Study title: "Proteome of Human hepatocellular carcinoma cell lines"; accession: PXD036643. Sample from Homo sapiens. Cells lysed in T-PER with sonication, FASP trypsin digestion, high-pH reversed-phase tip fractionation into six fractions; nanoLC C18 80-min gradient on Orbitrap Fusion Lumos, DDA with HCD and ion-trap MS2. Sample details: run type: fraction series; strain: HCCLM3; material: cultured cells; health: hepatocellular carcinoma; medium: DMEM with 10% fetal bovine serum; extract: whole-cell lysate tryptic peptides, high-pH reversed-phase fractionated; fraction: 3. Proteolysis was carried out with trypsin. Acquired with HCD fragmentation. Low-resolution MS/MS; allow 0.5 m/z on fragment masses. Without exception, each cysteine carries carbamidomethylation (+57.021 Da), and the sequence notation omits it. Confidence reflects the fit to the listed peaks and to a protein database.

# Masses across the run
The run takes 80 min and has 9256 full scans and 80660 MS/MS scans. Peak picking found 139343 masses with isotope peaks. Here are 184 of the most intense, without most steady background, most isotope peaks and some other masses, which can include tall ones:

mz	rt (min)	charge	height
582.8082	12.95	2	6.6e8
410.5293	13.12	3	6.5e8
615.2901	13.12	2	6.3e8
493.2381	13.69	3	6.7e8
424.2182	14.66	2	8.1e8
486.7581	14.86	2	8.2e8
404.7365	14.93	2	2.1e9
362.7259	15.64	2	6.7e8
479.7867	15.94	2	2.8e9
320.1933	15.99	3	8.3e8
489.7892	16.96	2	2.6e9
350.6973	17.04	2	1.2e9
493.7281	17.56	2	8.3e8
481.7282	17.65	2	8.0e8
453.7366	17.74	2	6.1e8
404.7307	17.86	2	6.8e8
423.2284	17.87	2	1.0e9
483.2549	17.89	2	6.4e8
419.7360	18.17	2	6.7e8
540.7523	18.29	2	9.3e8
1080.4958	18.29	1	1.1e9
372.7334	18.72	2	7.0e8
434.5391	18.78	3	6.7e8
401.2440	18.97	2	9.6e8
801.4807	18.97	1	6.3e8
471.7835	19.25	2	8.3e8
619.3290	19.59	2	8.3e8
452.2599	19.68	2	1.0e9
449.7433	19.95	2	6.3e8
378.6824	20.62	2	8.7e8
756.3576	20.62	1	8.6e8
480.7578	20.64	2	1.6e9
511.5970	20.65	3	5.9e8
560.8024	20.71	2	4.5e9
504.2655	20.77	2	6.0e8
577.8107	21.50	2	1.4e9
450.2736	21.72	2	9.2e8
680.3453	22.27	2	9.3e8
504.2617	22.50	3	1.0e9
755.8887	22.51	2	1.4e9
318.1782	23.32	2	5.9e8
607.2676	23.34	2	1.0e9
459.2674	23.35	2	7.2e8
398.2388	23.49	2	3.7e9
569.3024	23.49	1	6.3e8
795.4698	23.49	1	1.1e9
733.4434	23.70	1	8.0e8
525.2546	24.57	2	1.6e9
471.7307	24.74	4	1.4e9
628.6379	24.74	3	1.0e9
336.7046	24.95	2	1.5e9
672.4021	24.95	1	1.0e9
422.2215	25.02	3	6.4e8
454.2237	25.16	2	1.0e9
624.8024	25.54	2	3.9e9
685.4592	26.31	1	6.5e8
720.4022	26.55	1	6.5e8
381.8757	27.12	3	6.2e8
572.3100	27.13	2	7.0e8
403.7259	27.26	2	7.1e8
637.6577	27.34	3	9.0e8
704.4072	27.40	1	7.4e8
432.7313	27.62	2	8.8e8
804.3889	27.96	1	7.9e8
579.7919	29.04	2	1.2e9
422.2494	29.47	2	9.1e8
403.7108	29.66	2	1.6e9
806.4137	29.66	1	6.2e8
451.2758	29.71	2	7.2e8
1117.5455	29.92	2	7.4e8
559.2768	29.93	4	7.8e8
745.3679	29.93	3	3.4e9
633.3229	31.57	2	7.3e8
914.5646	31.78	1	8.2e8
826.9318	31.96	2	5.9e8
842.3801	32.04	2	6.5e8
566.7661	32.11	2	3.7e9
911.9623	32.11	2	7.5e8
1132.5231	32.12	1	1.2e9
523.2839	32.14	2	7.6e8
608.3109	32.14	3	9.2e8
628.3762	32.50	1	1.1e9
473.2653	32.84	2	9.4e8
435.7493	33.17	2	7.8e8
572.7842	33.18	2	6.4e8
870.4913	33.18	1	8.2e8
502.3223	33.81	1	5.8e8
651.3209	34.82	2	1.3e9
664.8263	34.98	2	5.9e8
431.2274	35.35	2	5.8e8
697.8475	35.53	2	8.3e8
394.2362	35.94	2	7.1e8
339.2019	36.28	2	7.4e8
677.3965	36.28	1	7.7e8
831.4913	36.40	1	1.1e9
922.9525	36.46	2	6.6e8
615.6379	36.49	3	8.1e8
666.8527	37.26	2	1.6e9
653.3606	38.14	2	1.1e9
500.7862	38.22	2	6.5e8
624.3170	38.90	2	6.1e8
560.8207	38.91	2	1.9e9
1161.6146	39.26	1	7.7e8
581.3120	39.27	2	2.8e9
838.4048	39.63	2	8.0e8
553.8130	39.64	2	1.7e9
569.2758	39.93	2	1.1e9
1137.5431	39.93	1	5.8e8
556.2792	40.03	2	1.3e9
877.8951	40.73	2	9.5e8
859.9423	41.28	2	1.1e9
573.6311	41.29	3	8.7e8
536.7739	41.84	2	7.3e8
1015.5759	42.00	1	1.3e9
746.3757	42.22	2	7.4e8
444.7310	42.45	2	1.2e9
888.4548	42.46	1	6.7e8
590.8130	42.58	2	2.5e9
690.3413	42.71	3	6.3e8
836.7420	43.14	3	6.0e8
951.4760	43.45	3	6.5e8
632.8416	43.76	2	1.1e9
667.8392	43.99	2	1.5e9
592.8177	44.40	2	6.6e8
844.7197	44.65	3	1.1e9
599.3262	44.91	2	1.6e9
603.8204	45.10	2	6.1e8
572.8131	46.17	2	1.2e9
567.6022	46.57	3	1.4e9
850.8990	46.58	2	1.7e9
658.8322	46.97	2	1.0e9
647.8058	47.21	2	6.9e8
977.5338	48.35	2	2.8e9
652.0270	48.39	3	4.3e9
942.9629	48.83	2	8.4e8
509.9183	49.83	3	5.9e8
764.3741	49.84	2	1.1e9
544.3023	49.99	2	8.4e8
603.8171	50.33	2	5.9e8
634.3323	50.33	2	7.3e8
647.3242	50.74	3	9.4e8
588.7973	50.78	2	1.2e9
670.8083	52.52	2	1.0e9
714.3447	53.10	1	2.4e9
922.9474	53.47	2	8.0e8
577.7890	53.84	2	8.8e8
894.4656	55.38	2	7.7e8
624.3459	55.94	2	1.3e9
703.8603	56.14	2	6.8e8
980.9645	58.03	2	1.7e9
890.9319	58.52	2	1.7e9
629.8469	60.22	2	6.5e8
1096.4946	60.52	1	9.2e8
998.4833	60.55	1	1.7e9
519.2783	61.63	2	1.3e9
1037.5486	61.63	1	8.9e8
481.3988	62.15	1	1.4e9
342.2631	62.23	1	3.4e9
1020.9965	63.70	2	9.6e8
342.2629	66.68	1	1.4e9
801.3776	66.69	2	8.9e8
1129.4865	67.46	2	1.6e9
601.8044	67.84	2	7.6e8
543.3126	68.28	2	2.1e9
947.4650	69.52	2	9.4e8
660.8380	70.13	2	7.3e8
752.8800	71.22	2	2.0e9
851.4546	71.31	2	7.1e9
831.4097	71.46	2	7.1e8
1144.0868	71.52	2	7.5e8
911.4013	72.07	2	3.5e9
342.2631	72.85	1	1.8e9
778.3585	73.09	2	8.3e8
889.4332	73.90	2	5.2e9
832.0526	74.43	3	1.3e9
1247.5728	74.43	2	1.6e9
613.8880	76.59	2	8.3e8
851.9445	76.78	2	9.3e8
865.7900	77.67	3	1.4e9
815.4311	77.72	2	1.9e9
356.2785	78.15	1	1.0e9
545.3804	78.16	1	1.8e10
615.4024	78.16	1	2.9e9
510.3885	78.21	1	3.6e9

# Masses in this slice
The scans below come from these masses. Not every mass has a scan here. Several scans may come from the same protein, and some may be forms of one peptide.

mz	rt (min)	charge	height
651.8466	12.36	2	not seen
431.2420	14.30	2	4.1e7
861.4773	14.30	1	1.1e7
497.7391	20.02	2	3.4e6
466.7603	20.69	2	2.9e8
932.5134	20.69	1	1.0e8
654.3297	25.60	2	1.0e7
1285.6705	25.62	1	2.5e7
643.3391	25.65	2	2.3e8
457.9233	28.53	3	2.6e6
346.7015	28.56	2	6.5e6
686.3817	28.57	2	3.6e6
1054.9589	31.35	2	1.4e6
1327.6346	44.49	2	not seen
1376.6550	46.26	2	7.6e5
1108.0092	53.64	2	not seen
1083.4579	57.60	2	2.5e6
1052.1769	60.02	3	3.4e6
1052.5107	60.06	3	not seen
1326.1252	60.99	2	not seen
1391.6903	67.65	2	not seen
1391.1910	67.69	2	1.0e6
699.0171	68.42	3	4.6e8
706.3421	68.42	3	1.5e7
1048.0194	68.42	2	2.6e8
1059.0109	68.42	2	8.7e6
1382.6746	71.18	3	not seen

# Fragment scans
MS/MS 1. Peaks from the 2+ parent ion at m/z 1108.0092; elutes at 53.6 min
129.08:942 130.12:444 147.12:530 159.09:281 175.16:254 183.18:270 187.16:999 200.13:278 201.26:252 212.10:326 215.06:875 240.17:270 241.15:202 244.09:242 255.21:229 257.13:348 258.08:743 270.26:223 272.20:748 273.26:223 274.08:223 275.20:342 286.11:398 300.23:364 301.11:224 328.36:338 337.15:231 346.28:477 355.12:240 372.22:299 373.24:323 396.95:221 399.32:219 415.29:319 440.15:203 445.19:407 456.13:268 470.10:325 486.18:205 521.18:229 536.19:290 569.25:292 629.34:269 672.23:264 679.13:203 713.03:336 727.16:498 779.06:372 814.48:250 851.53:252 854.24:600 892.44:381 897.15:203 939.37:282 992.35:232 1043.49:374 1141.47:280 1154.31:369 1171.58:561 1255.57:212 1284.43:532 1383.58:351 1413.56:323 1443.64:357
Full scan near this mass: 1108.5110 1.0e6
Annotated peaks: 147.12 (y1 +K) | 275.20 (y2 +Q) | 346.28 (y3 +A) | 445.19 (y4 +V) | 1171.58 (y11) | 1284.43 (y12 +I) | 1383.58 (y13 +V) | 215.06 (b2 +DV) | 328.36 (b3 +I) | 415.29 (b4 +S) | 129.08 (y1-18) | 257.13 (y2-18) | 814.48 (b8-18) | 187.16 (a2) | 300.23 (a3)
Likeliest peptide: DVISNTSDVIGTCEAADVAQK + a sodium ion in place of a proton (+21.982 Da) (site open)
Est. probability: 90%

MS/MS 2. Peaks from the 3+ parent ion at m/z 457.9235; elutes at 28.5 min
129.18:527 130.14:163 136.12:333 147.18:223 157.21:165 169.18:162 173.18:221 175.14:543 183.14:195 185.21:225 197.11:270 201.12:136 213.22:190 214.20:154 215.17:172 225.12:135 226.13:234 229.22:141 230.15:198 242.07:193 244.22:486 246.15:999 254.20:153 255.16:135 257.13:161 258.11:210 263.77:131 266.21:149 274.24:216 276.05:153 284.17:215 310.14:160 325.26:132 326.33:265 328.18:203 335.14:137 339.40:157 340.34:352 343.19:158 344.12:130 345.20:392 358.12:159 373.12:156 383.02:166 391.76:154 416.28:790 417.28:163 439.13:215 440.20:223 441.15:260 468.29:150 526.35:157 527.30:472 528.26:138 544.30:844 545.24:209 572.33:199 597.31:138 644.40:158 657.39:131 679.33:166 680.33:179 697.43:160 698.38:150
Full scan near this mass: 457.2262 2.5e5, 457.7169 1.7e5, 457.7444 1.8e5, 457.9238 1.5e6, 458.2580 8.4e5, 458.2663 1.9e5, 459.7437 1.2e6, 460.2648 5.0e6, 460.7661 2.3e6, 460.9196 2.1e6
Annotated peaks: 175.14 (y1 +R) | 274.24 (y2 +V) | 345.20 (y3 +A) | 416.28 (y4 +A) | 544.30 (y5 +Q) | 657.39 (y6 +L) | 242.07 (b2 +QI) | 257.13 (y2-17) | 328.18 (y3-17) | 526.35 (y5-18) | 527.30 (y5-17) | 225.12 (b2-17) | 468.29 (b4-17) | 597.31 (b5-17) | 417.28 (y4+i) | 528.26 (y5-17+i) | 545.24 (y5+i)
Likeliest peptide: QIKDETLQAAVR
Est. probability: 99%

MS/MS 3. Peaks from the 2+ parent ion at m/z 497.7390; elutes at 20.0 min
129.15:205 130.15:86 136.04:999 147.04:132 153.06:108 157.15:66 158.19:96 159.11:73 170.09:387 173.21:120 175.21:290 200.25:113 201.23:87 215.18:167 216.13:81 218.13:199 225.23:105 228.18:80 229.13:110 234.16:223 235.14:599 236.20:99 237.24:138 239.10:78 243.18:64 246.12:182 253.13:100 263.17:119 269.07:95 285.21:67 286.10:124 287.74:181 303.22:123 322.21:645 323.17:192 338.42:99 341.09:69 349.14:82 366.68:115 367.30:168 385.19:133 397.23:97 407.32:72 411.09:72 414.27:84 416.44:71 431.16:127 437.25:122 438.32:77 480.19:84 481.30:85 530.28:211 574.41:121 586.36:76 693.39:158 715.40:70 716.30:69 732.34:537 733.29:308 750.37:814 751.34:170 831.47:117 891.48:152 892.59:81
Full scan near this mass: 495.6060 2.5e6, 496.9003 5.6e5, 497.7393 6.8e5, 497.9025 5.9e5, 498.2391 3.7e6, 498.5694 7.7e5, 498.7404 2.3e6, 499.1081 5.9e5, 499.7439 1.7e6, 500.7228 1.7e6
Annotated peaks: 175.21 (y1 +R) | 322.21 (y2 +F) | 437.25 (y3 +D) | 574.41 (y4 +H) | 287.74 (y4^2) | 338.42 (y5^2 +T) | 732.34 (y6 +G) | 366.68 (y6^2) | 831.47 (y7 +V) | 416.44 (y7^2) | 263.17 (b2 +YV) | 157.15 (y1-18) | 158.19 (y1-17) | 715.40 (y6-17) | 407.32 (y7-18^2) | 235.14 (a2) | 733.29 (y6+i)
Likeliest peptide: YVGTHDFR
Est. probability: 99%

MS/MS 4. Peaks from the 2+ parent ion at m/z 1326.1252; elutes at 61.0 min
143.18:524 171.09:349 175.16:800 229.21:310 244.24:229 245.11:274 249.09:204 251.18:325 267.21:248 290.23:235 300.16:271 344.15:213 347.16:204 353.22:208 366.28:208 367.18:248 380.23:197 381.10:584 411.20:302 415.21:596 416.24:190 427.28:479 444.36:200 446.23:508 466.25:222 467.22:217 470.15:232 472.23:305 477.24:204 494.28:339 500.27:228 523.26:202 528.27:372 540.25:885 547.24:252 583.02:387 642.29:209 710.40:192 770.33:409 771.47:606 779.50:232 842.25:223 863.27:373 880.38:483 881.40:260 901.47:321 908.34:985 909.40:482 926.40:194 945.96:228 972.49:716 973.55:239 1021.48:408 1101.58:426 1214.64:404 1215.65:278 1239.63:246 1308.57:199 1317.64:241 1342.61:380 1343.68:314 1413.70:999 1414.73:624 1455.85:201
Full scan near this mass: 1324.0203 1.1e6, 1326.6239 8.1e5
Annotated peaks: 175.16 (y1 +R) | 290.23 (y2 +D) | 427.28 (y3 +H) | 540.25 (y4 +L) | 770.33 (y6 +TE) | 901.47 (y7 +M) | 972.49 (y8 +A) | 1101.58 (y9 +E) | 1214.64 (y10 +L) | 1342.61 (y11 +Q) | 1413.70 (y12 +A) | 171.09 (b2 +AV) | 300.16 (b3 +E) | 415.21 (b4 +D) | 528.27 (b5 +I) | 642.29 (b6 +N) | 771.47 (b7 +E) | 908.34 (b8 +H) | 1021.48 (b9 +I) | 1308.57 (b12 +TDA) | 523.26 (y4-17) | 143.18 (a2) | 500.27 (a5) | 416.24 (b4+i) | 909.40 (b8+i) | 973.55 (y8+i) | 1215.65 (y10+i) | 1343.68 (y11+i) | 1414.73 (y12+i)
Likeliest peptide: AVEDINEHITDAQLEAMTELHDR isolated at M+1
Est. probability: 99%

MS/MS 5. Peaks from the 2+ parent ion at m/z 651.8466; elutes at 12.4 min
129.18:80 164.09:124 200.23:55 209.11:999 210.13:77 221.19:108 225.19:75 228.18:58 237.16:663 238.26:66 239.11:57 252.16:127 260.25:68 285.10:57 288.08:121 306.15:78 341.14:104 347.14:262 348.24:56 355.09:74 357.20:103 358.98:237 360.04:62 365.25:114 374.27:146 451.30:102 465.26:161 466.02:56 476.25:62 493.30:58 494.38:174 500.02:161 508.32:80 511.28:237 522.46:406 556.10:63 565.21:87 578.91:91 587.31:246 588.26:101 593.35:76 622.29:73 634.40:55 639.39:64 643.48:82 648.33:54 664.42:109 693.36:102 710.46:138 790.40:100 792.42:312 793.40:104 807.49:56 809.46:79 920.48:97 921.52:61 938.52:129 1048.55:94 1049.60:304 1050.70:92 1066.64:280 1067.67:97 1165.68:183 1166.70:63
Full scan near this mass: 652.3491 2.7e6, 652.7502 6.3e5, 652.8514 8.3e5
Annotated peaks: 260.25 (y2 +LK) | 374.27 (y3 +N) | 511.28 (y4 +H) | 639.39 (y5 +Q) | 710.46 (y6 +A) | 809.46 (y7 +V) | 938.52 (y8 +E) | 1066.64 (y9 +Q) | 1165.68 (y10 +V) | 237.16 (b2 +HV) | 365.25 (b3 +Q) | 494.38 (b4 +E) | 593.35 (b5 +V) | 664.42 (b6 +A) | 792.42 (b7 +Q) | 465.26 (b8^2 +H) | 522.46 (b9^2 +N) | 578.91 (b10^2 +L) | 129.18 (y1-18) | 357.20 (y3-17) | 493.30 (y4-18) | 622.29 (y5-17) | 693.36 (y6-17) | 920.48 (y8-18) | 1048.55 (y9-18) | 1049.60 (y9-17) | 347.14 (b3-18) | 476.25 (b4-18) | 209.11 (a2) | 793.40 (b7+i) | 1050.70 (y9-17+i) | 1067.67 (y9+i) | 1166.70 (y10+i)
Likeliest peptide: HVQEVAQHNLK
Est. probability: 99%

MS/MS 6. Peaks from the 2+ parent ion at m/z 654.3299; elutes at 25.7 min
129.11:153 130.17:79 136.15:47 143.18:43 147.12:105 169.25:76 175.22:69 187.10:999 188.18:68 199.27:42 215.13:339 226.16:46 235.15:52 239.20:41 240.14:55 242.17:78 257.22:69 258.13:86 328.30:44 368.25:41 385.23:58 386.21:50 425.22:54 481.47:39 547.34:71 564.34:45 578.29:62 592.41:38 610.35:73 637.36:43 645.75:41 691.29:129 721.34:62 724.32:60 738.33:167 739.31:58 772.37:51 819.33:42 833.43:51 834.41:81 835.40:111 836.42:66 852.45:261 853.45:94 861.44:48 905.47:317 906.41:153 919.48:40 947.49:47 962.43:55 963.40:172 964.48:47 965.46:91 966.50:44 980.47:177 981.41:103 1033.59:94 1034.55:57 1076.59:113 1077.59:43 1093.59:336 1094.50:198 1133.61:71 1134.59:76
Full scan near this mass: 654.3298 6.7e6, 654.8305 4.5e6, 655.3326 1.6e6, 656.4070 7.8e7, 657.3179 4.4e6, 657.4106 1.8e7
Annotated peaks: 147.12 (y1 +K) | 738.33 (y6) | 852.45 (y7 +N) | 980.47 (y8 +Q) | 1093.59 (y9 +I) | 547.34 (y9^2) | 215.13 (b2 +TI) | 328.30 (b3 +I) | 905.47 (b8) | 1033.59 (b9 +Q) | 129.11 (y1-18) | 257.22 (y2-18) | 258.13 (y2-17) | 385.23 (y3-18) | 721.34 (y6-17) | 834.41 (y7-18) | 835.40 (y7-17) | 962.43 (y8-18) | 963.40 (y8-17) | 1076.59 (y9-17) | 187.10 (a2) | 1133.61 (a10) | 739.31 (y6+i) | 836.42 (y7-17+i) | 853.45 (y7+i) | 906.41 (b8+i) | 964.48 (y8-17+i) | 981.41 (y8+i) | 1034.55 (b9+i) | 1077.59 (y9-17+i) | 1094.50 (y9+i)
Likeliest peptide: TIIQNPTDQQK with a sodium ion in place of a proton (+21.982 Da); the site is not settled
Est. probability: 90%

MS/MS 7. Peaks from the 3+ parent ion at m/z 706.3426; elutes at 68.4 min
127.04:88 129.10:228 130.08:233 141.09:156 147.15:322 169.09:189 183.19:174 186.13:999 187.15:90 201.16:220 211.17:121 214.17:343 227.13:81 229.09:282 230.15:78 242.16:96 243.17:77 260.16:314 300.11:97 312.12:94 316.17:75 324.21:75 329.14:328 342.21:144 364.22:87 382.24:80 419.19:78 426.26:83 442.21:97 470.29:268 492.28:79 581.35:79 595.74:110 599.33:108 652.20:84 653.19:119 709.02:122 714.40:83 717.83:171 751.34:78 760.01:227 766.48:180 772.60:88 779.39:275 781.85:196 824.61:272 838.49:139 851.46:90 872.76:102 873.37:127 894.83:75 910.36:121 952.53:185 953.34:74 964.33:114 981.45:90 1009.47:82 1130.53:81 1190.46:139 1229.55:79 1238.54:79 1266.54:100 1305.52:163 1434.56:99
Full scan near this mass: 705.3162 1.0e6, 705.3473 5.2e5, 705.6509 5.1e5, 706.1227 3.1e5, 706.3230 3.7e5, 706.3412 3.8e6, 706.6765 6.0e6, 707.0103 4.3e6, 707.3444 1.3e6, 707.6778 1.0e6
Annotated peaks: 147.15 (y1 +K) | 260.16 (y2 +L) | 470.29 (y4 +PI) | 599.33 (y5 +E) | 300.11 (y5^2) | 714.40 (y6 +D) | 851.46 (y7 +H) | 426.26 (y7^2) | 1130.53 (y9 +QE[Cation:Na]) | 1229.55 (y10 +V) | 781.85 (y13^2 +SDM) | 838.49 (y14^2 +L) | 894.83 (y15^2 +L) | 952.53 (y16^2 +D) | 214.17 (b2 +NV) | 329.14 (b3 +D) | 442.21 (b4 +L) | 1266.54 (b11) | 760.01 (b13^2 +HD) | 824.61 (b14^2 +E) | 873.37 (b15^2 +P) | 129.10 (y1-18) | 130.08 (y1-17) | 242.16 (y2-18) | 581.35 (y5-18) | 312.12 (b3-17) | 186.13 (a2) | 1238.54 (a11)
Likeliest peptide: NVDLLSDMVQEHDEPILK + a sodium ion in place of a proton (+21.982 Da) (site open)
Est. probability: 90%

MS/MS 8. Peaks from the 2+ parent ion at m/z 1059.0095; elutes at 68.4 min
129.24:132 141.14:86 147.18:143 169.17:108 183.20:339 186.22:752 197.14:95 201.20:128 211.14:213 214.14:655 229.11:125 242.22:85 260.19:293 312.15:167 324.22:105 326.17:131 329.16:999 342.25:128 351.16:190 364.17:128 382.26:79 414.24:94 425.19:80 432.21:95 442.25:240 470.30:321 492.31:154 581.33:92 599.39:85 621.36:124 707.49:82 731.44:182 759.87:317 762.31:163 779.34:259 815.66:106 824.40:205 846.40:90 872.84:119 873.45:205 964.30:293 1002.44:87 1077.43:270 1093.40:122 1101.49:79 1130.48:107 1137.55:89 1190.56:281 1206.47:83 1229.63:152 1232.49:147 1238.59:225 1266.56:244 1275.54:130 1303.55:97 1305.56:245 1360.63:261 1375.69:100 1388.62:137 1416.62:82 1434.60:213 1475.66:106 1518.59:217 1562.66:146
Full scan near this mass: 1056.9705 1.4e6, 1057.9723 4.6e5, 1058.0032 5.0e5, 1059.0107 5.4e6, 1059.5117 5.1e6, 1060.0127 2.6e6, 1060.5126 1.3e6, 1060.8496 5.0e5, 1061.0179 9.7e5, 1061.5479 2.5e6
Annotated peaks: nothing assigned
Likeliest peptide: unassigned

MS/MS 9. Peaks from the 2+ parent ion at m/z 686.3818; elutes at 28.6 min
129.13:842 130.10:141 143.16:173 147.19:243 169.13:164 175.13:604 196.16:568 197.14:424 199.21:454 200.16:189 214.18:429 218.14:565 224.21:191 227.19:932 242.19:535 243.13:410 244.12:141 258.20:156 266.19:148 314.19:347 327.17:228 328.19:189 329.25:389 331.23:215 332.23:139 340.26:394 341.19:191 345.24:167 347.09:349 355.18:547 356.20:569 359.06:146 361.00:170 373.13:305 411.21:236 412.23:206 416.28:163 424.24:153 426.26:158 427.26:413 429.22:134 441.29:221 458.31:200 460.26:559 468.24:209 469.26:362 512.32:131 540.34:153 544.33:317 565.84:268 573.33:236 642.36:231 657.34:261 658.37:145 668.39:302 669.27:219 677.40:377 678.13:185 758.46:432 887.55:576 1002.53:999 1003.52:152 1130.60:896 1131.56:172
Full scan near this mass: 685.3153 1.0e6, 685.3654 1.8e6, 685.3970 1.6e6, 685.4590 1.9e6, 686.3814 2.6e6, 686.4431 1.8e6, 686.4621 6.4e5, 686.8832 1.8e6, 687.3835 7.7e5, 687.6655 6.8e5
The same neutral mass as scan 2, at another charge and at about the same time. Shared peaks include that scan's b2, y1, y3, y4, y5 and y6.
Annotated peaks: 175.13 (y1 +R) | 345.24 (y3 +AV) | 416.28 (y4 +A) | 544.33 (y5 +Q) | 657.34 (y6 +L) | 329.25 (y6^2) | 758.46 (y7 +T) | 887.55 (y8 +E) | 1002.53 (y9 +D) | 1130.60 (y10 +K) | 565.84 (y10^2) | 242.19 (b2 +QI) | 327.17 (y3-18) | 224.21 (b2-18) | 468.24 (b4-17) | 214.18 (a2) | 677.40 (parent-18^2) | 658.37 (y6+i) | 1003.52 (y9+i) | 1131.56 (y10+i)
Likeliest peptide: QIKDETLQAAVR
Est. probability: 99%

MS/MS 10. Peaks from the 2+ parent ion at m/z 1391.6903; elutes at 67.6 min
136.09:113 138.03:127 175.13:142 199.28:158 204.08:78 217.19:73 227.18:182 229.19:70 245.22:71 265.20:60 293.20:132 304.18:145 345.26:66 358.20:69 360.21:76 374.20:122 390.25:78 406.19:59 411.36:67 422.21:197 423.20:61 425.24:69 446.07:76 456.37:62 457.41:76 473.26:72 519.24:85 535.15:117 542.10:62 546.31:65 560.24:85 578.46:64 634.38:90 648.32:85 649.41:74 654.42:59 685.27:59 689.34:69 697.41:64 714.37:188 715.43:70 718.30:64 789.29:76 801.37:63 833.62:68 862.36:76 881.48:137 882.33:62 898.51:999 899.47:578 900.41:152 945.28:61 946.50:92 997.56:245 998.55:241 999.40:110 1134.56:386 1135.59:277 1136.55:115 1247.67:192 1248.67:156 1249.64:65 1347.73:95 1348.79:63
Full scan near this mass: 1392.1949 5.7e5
Annotated peaks: 175.13 (y1 +R) | 304.18 (y2 +E) | 546.31 (y4 +LE) | 714.37 (y6 +PA) | 801.37 (y7 +S) | 898.51 (y8 +P) | 997.56 (y9 +V) | 1134.56 (y10 +H) | 1247.67 (y11 +I) | 227.18 (b2 +IL) | 390.25 (b3 +Y) | 519.24 (b4 +E) | 648.32 (b5 +E) | 862.36 (b7 +VD) | 697.41 (y6-17) | 881.48 (y8-17) | 199.28 (a2) | 136.09 (Imm-Y) | 715.43 (y6+i) | 882.33 (y8-17+i) | 899.47 (y8+i) | 1135.59 (y10+i) | 1248.67 (y11+i)
Likeliest peptide: ILYEEVDESEVEVIHVPSPALEER isolated at M+1
Est. probability: 99%

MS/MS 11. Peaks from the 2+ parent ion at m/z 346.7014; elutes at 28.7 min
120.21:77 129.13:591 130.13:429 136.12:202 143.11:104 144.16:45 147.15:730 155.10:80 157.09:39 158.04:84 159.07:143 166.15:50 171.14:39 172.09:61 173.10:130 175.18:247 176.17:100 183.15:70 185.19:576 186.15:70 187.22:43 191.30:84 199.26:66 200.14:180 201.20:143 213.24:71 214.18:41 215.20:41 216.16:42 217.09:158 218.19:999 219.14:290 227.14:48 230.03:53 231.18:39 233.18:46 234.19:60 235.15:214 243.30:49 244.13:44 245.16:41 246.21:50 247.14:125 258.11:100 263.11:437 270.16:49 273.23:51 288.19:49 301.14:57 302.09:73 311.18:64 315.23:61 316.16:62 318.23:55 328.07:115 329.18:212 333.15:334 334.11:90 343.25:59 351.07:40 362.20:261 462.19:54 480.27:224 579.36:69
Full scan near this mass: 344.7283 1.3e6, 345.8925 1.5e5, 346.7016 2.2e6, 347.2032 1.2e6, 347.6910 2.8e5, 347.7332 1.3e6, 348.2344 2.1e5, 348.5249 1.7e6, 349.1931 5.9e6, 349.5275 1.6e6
Annotated peaks: nothing assigned
Likeliest peptide: unassigned

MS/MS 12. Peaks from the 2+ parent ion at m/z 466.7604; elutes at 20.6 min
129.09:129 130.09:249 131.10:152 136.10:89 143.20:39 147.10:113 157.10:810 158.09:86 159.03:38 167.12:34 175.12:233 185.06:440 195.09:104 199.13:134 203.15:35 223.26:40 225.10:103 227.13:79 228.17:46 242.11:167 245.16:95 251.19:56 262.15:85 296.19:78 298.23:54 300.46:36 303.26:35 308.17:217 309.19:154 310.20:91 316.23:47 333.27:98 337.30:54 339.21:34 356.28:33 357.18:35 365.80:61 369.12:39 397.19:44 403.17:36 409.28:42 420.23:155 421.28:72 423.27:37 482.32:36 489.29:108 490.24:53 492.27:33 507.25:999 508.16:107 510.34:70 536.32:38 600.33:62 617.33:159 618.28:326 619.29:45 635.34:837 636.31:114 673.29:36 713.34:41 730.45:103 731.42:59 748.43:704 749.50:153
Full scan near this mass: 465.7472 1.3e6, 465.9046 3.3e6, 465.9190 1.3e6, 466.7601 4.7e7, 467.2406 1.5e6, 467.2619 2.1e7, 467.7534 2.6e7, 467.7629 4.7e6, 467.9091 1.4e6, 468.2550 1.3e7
Annotated peaks: 175.12 (y1 +R) | 262.15 (y2 +S) | 333.27 (y3 +A) | 420.23 (y4 +S) | 507.25 (y5 +S) | 635.34 (y6 +Q) | 748.43 (y7 +L) | 185.06 (b2 +AL) | 298.23 (b3 +L) | 600.33 (b6 +QSS) | 316.23 (y3-17) | 403.17 (y4-17) | 489.29 (y5-18) | 617.33 (y6-18) | 618.28 (y6-17) | 167.12 (b2-18) | 409.28 (b4-17) | 157.10 (a2) | 245.16 (y2-17 or y5-18^2) | 730.45 (a8 or y7-18) | 508.16 (y5+i) | 619.29 (y6-17+i) | 636.31 (y6+i) | 749.50 (y7+i)
Likeliest peptide: ALLQSSASR
Est. probability: 99%

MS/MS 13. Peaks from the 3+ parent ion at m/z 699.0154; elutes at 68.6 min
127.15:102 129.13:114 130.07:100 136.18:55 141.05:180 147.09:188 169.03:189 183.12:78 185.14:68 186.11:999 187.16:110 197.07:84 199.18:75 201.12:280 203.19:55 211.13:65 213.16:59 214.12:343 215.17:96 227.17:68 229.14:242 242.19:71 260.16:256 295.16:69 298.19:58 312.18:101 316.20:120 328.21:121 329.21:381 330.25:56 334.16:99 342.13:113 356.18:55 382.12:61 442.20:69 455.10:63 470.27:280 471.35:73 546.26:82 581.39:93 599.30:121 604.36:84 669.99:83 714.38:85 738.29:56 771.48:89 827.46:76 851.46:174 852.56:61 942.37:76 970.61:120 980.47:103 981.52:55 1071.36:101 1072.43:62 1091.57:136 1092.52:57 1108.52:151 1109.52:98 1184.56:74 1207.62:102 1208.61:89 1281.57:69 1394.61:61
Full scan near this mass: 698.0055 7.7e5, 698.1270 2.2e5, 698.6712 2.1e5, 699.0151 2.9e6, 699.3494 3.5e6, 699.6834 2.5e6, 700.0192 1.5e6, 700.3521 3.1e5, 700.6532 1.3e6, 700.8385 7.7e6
Against scan 7, this peptide measures about 21.98 Da lighter. Shared peaks include scan 7's b3, b4, y1, y2, y4, y5, y6 and y7. Shifted by that mass, divided by the ion's charge: scan 7's y9 to 1108.52, y10 to 1207.62, y14^2 to 827.46.
Annotated peaks: 147.09 (y1 +K) | 260.16 (y2 +L) | 470.27 (y4 +PI) | 599.30 (y5 +E) | 714.38 (y6 +D) | 851.46 (y7 +H) | 980.47 (y8 +E) | 1108.52 (y9 +Q) | 1207.62 (y10 +V) | 604.36 (y10^2) | 669.99 (y11^2 +M) | 827.46 (y14^2 +LSD) | 214.12 (b2 +NV) | 329.21 (b3 +D) | 442.20 (b4 +L) | 129.13 (y1-18) | 242.19 (y2-18) | 356.18 (y3-17) | 581.39 (y5-18) | 197.07 (b2-17) | 312.18 (b3-17) | 186.11 (a2) | 471.35 (y4+i) | 852.56 (y7+i) | 981.52 (y8+i) | 1109.52 (y9+i) | 1208.61 (y10+i)
Likeliest peptide: NVDLLSDMVQEHDEPILK
Est. probability: 99%

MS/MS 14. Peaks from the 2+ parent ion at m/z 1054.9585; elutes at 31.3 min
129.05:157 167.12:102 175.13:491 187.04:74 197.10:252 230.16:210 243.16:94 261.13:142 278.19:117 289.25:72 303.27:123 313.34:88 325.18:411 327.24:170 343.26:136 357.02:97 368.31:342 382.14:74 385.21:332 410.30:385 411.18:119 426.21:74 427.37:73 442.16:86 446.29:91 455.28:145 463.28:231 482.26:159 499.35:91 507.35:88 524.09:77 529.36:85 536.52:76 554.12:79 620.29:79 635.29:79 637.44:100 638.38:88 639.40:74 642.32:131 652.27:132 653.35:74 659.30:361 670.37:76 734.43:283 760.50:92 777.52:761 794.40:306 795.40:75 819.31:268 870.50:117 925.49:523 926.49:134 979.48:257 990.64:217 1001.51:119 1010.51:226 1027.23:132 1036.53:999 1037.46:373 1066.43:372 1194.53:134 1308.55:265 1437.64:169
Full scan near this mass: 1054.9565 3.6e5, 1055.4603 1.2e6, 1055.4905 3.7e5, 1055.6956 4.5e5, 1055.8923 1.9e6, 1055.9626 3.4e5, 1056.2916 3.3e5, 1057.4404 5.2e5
Annotated peaks: 175.13 (y1 +R) | 303.27 (y2 +Q) | 463.28 (y3 +C) | 659.30 (y5 +PV) | 819.31 (y6 +C) | 979.48 (y7 +C) | 1066.43 (y8 +S) | 1194.53 (y9 +Q) | 1308.55 (y10 +N) | 1437.64 (y11 +E) | 343.26 (b3 +ITQ) | 446.29 (y3-17) | 642.32 (y5-17) | 197.10 (b2-18) | 325.18 (b3-18) | 187.04 (a2) | 529.36 (a5)
Likeliest peptide: ITQLTDENQSCCPVCQR
Est. probability: 99%

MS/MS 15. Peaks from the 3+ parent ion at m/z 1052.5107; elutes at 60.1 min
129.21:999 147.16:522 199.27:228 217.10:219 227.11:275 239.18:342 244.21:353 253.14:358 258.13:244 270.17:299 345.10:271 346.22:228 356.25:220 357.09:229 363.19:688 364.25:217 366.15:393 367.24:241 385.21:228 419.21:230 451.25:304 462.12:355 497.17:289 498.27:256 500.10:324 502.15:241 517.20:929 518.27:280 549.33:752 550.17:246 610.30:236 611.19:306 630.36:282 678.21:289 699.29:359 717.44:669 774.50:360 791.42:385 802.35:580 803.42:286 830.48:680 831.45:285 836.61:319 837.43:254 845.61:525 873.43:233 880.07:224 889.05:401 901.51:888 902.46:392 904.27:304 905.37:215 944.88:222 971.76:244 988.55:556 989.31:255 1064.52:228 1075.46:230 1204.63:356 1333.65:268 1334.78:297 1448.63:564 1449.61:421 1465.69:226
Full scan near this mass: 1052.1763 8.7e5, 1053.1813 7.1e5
Annotated peaks: 147.16 (y1 +K) | 363.19 (y3 +SE) | 462.12 (y4 +V) | 549.33 (y5 +S) | 791.42 (y7 +LE) | 1064.52 (y9 +CI) | 517.20 (b5) | 630.36 (b6 +L) | 717.44 (b7 +S) | 830.48 (b8 +I) | 901.51 (b9 +A) | 451.25 (b9^2) | 988.55 (b10 +S) | 1075.46 (b11 +S) | 1204.63 (b12 +E) | 1333.65 (b13 +E) | 1448.63 (b14 +D) | 845.61 (b16^2 +KL) | 889.05 (b17^2 +S) | 258.13 (y2-18) | 385.21 (b4-17) | 129.21 (a1 or y1-18) | 880.07 (b17-18^2 or y24^3) | 364.25 (y3+i) | 518.27 (b5+i) | 550.17 (y5+i) | 831.45 (b8+i) | 902.46 (b9+i) | 1449.61 (b14+i)
Likeliest peptide: RASSDLSIASSEEDKLSQNACILESVSEK isolated at M+2
Est. probability: 90%

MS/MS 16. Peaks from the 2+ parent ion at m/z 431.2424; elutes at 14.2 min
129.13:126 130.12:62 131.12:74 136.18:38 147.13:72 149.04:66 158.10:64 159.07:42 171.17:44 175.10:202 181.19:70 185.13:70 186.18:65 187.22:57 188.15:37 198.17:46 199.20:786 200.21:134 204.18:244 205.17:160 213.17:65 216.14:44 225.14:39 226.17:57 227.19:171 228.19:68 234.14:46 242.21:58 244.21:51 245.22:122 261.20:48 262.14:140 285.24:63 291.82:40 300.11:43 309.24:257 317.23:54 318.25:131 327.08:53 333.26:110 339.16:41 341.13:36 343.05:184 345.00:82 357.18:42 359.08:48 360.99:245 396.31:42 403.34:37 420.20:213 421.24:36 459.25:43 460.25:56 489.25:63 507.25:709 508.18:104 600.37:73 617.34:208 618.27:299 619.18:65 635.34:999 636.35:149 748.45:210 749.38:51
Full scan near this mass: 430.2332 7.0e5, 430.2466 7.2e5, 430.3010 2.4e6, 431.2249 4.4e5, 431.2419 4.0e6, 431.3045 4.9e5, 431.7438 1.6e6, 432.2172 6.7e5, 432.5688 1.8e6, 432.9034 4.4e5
Relative to scan 12, the neutral mass is about 71.04 Da lighter. Shared peaks include scan 12's y1, y2, y3, y4, y5, y6 and y7. Moved by the same mass: that scan's b3 to 227.19 (b2 here).
Annotated peaks: 175.10 (y1 +R) | 262.14 (y2 +S) | 333.26 (y3 +A) | 420.20 (y4 +S) | 507.25 (y5 +S) | 635.34 (y6 +Q) | 318.25 (y6^2) | 748.45 (y7 +L) | 227.19 (b2 +LL) | 600.37 (b6) | 158.10 (y1-17) | 244.21 (y2-18) | 489.25 (y5-18) | 617.34 (y6-18) | 618.27 (y6-17) | 309.24 (y6-18^2) | 199.20 (a2) | 245.22 (y2-17 or y5-18^2) | 421.24 (y4+i) | 508.18 (y5+i) | 619.18 (y6-17+i) | 636.35 (y6+i) | 749.38 (y7+i)
Likeliest peptide: LLQSSASR
Est. probability: 99%

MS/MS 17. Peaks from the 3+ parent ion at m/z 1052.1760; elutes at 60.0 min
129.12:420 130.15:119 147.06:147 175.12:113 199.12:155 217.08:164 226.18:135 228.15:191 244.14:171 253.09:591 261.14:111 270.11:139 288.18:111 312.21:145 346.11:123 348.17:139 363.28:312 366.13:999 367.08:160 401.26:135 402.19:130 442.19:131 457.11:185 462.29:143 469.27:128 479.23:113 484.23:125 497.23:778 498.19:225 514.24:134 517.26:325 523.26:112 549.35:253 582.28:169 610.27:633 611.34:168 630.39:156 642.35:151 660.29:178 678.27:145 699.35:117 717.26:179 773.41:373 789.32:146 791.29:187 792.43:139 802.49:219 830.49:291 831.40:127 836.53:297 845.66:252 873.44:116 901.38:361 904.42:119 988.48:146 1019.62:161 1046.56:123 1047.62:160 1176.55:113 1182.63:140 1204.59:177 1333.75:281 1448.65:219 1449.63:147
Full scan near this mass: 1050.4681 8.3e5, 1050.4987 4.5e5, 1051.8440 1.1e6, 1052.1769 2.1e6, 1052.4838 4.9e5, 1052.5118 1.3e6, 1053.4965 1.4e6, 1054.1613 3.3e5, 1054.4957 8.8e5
Annotated peaks: 147.06 (y1 +K) | 363.28 (y3 +SE) | 462.29 (y4 +V) | 549.35 (y5 +S) | 678.27 (y6 +E) | 791.29 (y7 +L) | 904.42 (y8 +I) | 228.15 (b2 +RA) | 517.26 (b5 +SSD) | 630.39 (b6 +L) | 717.26 (b7 +S) | 830.49 (b8 +I) | 901.38 (b9 +A) | 988.48 (b10 +S) | 1204.59 (b12 +SE) | 1333.75 (b13 +E) | 1448.65 (b14 +D) | 845.66 (b16^2 +KL) | 346.11 (y3-17) | 660.29 (y6-18) | 773.41 (y7-18) | 699.35 (b7-18) | 802.49 (a8) | 873.44 (a9) | 1176.55 (a12) | 129.12 (a1 or y1-18) | 789.32 (y14^2 or b15^2) | 1047.62 (a11 or y9-17) | 831.40 (b8+i) | 1449.63 (b14+i)
Likeliest peptide: RASSDLSIASSEEDKLSQNACILESVSEK isolated at M+1
Est. probability: 90%
Also possible: RASSDLSIASSEEDKLSQN[Deamidated]ACILESVSEK (5%)
The 1 Da shift has two readings: isotope or deamidation.

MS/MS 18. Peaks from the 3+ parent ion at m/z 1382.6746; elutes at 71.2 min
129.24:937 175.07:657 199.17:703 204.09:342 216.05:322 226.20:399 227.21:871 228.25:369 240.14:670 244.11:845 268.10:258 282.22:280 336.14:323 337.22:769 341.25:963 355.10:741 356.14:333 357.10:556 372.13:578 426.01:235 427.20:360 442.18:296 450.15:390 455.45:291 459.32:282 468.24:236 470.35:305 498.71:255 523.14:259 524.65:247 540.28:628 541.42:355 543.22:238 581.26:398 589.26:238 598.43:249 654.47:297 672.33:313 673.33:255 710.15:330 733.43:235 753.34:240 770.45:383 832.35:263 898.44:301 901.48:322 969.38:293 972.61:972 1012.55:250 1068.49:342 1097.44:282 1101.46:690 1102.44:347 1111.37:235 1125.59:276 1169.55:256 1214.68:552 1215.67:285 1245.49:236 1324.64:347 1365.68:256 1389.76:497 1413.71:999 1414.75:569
Annotated peaks: 175.07 (y1 +R) | 427.20 (y3 +HD) | 540.28 (y4 +L) | 770.45 (y6 +TE) | 901.48 (y7 +M) | 972.61 (y8 +A) | 1101.46 (y9 +E) | 1214.68 (y10 +L) | 1413.71 (y12 +AQ) | 1389.76 (y24^2) | 227.21 (b2 +IL) | 341.25 (b3 +N) | 470.35 (b4 +E) | 598.43 (b5 +K) | 1012.55 (b9) | 898.44 (b16^2) | 753.34 (y6-17) | 199.17 (a2) | 1324.64 (b35^3 or y11-18) | 1102.44 (y9+i) | 1215.67 (y10+i) | 1414.75 (y12+i)
Likeliest peptide: ILNEKPTTDEPEKAVEDINEHITDAQLEAMTELHDR isolated at M+1
Est. probability: 90%

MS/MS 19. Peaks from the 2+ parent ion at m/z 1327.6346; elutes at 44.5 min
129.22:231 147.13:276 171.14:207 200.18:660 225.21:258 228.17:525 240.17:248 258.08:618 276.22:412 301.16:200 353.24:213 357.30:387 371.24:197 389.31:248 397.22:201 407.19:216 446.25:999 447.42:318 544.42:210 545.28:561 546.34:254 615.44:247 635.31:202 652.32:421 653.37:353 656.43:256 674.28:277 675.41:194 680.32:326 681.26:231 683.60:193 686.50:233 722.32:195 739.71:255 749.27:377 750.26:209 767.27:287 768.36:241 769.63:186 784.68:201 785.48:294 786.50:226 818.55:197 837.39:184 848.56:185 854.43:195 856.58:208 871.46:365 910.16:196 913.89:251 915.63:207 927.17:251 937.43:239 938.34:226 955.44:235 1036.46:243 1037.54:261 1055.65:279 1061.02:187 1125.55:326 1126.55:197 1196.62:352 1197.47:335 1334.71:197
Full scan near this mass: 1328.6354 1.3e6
Annotated peaks: 147.13 (y1 +K) | 276.22 (y2 +E) | 389.31 (y3 +L) | 446.25 (y4 +G) | 545.28 (y5 +V) | 674.28 (y6 +E) | 915.63 (y8 +LQ) | 228.17 (b2 +NL) | 357.30 (b3 +E) | 680.32 (b6 +EGH) | 767.27 (b7 +S) | 854.43 (b8 +S) | 955.44 (b9 +T) | 1125.55 (b11 +VA) | 1196.62 (b12 +A) | 927.17 (b17^2) | 1055.65 (b19^2 +QE) | 371.24 (y3-18) | 656.43 (y6-18) | 785.48 (y7-17) | 837.39 (b8-17) | 937.43 (b9-18) | 1036.46 (b10-18) | 1037.54 (b10-17) | 200.18 (a2) | 652.32 (a6) | 749.27 (b7-18 or b14^2) | 447.42 (y4+i) | 546.34 (y5+i) | 1126.55 (b11+i) | 1197.47 (b12+i)
Likeliest peptide: NLEEGHSSTVAAHYNELQEVGLEK
Est. probability: 99%

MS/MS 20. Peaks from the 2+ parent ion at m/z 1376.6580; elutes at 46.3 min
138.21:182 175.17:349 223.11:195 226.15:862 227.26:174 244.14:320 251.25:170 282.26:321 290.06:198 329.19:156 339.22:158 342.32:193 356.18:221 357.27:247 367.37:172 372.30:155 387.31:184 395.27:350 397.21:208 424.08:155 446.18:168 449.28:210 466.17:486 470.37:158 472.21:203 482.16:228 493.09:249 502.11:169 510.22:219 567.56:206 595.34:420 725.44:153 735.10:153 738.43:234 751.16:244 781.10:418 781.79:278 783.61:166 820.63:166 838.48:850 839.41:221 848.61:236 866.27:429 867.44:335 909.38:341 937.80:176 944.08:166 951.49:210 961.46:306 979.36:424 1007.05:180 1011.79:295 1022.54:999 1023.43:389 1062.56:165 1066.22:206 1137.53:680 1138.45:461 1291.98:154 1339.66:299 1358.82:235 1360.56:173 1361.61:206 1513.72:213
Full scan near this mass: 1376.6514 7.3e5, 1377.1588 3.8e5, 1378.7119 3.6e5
Annotated peaks: 175.17 (y1 +R) | 466.17 (y4 +GSF) | 595.34 (y5 +E) | 909.38 (y8 +KGE) | 1022.54 (y9 +L) | 1137.53 (y10 +D) | 1339.66 (y12 +SD) | 1513.72 (y14 +SS) | 244.14 (b3 +GSV) | 357.27 (b4 +I) | 470.37 (b5 +L) | 866.27 (b9) | 979.36 (b10 +L) | 449.28 (y4-17) | 226.15 (b3-18) | 339.22 (b4-18) | 961.46 (b10-18) | 329.19 (a4) | 838.48 (a9) | 951.49 (a10) | 1023.43 (y9+i) | 1138.45 (y10+i)
Likeliest peptide: GSVILDSGHLSTASSSDDLKGEEGSFR isolated at M+1
Est. probability: 99%

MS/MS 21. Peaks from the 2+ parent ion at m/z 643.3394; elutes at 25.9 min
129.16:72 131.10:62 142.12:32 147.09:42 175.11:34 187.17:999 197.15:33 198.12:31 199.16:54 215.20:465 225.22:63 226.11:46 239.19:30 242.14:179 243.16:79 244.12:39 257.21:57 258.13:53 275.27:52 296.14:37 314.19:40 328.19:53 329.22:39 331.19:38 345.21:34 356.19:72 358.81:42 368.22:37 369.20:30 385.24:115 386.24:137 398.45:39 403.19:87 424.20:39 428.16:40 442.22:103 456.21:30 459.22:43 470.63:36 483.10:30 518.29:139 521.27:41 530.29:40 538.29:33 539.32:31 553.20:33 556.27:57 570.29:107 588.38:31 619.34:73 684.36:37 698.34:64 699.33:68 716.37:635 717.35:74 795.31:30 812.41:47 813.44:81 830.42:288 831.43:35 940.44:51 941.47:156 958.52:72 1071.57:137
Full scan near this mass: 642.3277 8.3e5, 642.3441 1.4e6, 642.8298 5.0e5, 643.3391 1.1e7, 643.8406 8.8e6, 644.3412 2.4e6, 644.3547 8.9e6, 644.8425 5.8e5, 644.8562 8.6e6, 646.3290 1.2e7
Against scan 6, the neutral mass is about 21.98 Da lighter. Shared peaks include scan 6's b2, b3 and y1. Moved by the same mass: that scan's y6 to 716.37, y7 to 830.42, y8 to 958.52, y9 to 1071.57.
Annotated peaks: 147.09 (y1 +K) | 275.27 (y2 +Q) | 403.19 (y3 +Q) | 518.29 (y4 +D) | 619.34 (y5 +T) | 716.37 (y6 +P) | 830.42 (y7 +N) | 958.52 (y8 +Q) | 1071.57 (y9 +I) | 215.20 (b2 +TI) | 328.19 (b3 +I) | 456.21 (b4 +Q) | 570.29 (b5 +N) | 129.16 (y1-18) | 257.21 (y2-18) | 385.24 (y3-18) | 386.24 (y3-17) | 698.34 (y6-18) | 699.33 (y6-17) | 812.41 (y7-18) | 813.44 (y7-17) | 940.44 (y8-18) | 941.47 (y8-17) | 197.15 (b2-18) | 187.17 (a2) | 717.35 (y6+i) | 831.43 (y7+i)
Likeliest peptide: TIIQNPTDQQK
Est. probability: 99%

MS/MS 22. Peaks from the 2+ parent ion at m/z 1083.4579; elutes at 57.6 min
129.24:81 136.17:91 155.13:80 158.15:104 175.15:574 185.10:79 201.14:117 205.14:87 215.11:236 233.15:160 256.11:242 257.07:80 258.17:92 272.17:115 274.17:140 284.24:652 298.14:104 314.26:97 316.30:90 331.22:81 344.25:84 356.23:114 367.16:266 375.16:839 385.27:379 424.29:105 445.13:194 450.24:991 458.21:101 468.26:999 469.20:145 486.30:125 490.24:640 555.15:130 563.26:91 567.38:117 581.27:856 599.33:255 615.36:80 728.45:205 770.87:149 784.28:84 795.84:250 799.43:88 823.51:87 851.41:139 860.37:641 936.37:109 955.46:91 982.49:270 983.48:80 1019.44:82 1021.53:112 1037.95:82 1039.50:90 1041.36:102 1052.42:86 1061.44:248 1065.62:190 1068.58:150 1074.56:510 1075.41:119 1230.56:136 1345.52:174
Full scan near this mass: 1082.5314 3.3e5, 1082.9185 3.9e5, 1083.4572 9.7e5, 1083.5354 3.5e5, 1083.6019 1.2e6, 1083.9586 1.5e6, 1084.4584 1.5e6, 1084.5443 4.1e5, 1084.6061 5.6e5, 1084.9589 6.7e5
Annotated peaks: 175.15 (y1 +R) | 274.17 (y2 +V) | 375.16 (y3 +T) | 490.24 (y4 +D) | 823.51 (y7 +SMD) | 233.15 (b2 +MT) | 469.20 (b4 +VD[Cation:Na]) | 158.15 (y1-17) | 256.11 (y2-18) | 1052.42 (y9-18) | 215.11 (b2-18) | 314.26 (b3-18) | 205.14 (a2) | 955.46 (a9) | 1074.56 (parent-18^2)
Likeliest peptide: MTVDESGQLISCSMDDTVR, carrying a sodium ion in place of a proton (+21.982 Da) at an undetermined site
Est. probability: 40%

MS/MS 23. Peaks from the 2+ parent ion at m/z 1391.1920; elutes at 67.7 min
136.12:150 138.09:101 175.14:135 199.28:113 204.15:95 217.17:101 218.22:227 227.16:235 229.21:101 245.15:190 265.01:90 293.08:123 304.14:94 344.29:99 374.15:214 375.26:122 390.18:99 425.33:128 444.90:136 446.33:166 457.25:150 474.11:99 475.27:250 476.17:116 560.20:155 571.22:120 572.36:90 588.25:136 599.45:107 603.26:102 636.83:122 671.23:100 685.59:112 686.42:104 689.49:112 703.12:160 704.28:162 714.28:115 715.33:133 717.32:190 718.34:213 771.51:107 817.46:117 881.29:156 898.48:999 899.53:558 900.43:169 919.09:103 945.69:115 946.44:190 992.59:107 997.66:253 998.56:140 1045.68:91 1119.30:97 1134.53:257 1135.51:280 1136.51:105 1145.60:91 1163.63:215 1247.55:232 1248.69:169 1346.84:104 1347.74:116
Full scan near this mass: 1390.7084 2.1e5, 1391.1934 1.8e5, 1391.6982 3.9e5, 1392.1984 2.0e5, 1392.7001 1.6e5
Annotated peaks: 175.14 (y1 +R) | 304.14 (y2 +E) | 714.28 (y6) | 898.48 (y8 +PS) | 997.66 (y9 +V) | 1134.53 (y10 +H) | 1247.55 (y11 +I) | 1346.84 (y12 +V) | 227.16 (b2 +IL) | 390.18 (b3 +Y) | 199.28 (a2) | 136.12 (Imm-Y) | 899.53 (y8+i) | 998.56 (y9+i) | 1248.69 (y11+i)
Likeliest peptide: ILYEEVDESEVEVIHVPSPALEER
Est. probability: 90%

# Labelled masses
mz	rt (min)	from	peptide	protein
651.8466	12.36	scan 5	HVQEVAQHNLK	KTN1
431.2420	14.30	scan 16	LLQSSASR	PA2G4
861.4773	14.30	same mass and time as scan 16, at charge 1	LLQSSASR	PA2G4
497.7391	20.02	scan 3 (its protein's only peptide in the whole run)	YVGTHDFR	PUS3 (rests on one peptide)
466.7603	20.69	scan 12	ALLQSSASR	PA2G4
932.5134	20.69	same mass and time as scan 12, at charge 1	ALLQSSASR	PA2G4
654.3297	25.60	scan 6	TIIQNPTDQQK with a sodium ion in place of a proton (+21.982 Da) (unlocalised)	PA2G4
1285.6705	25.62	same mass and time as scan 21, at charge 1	TIIQNPTDQQK	PA2G4
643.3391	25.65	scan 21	TIIQNPTDQQK	PA2G4
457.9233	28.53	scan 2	QIKDETLQAAVR	PNPLA8
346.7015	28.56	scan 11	not assigned	-
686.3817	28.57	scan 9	QIKDETLQAAVR	PNPLA8
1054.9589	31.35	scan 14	ITQLTDENQSCCPVCQR	RAD50
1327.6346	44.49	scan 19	NLEEGHSSTVAAHYNELQEVGLEK	RNMT
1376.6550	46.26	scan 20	GSVILDSGHLSTASSSDDLKGEEGSFR isolated at M+1	MYO18A
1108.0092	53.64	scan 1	DVISNTSDVIGTCEAADVAQK and a sodium ion in place of a proton (+21.982 Da), position not fixed by the fragments	SLK
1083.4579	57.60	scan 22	MTVDESGQLISCSMDDTVR and a sodium ion in place of a proton (+21.982 Da), position not fixed by the fragments (only a guess)	WDR1, if the peptide is right
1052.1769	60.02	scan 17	RASSDLSIASSEEDKLSQNACILESVSEK isolated at M+1	SLK
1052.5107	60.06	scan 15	RASSDLSIASSEEDKLSQNACILESVSEK isolated at M+2	SLK
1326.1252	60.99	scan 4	AVEDINEHITDAQLEAMTELHDR isolated at M+1	SLK
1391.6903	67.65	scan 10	ILYEEVDESEVEVIHVPSPALEER isolated at M+1	DPP9
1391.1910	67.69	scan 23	ILYEEVDESEVEVIHVPSPALEER	DPP9
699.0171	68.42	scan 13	NVDLLSDMVQEHDEPILK	NAP1L1
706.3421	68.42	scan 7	NVDLLSDMVQEHDEPILK + a sodium ion in place of a proton (+21.982 Da) (site open)	NAP1L1
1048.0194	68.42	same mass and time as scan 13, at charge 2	NVDLLSDMVQEHDEPILK	NAP1L1
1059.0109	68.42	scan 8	not assigned	-
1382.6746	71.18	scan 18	ILNEKPTTDEPEKAVEDINEHITDAQLEAMTELHDR isolated at M+1	SLK

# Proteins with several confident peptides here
- Scans 1, 4, 15, 17 and 18: 4 peptides of STE20-like serine/threonine-protein kinase (SLK, Q9H2G2). These scans cover residues 338-366, 380-415 and 540-560 of its 1235 residues.
- Scans 6, 12, 16 and 21: 3 peptides of Proliferation-associated protein 2G4 (PA2G4, Q9UQ80). These scans cover residues 200-210 and 356-364 of its 394 residues.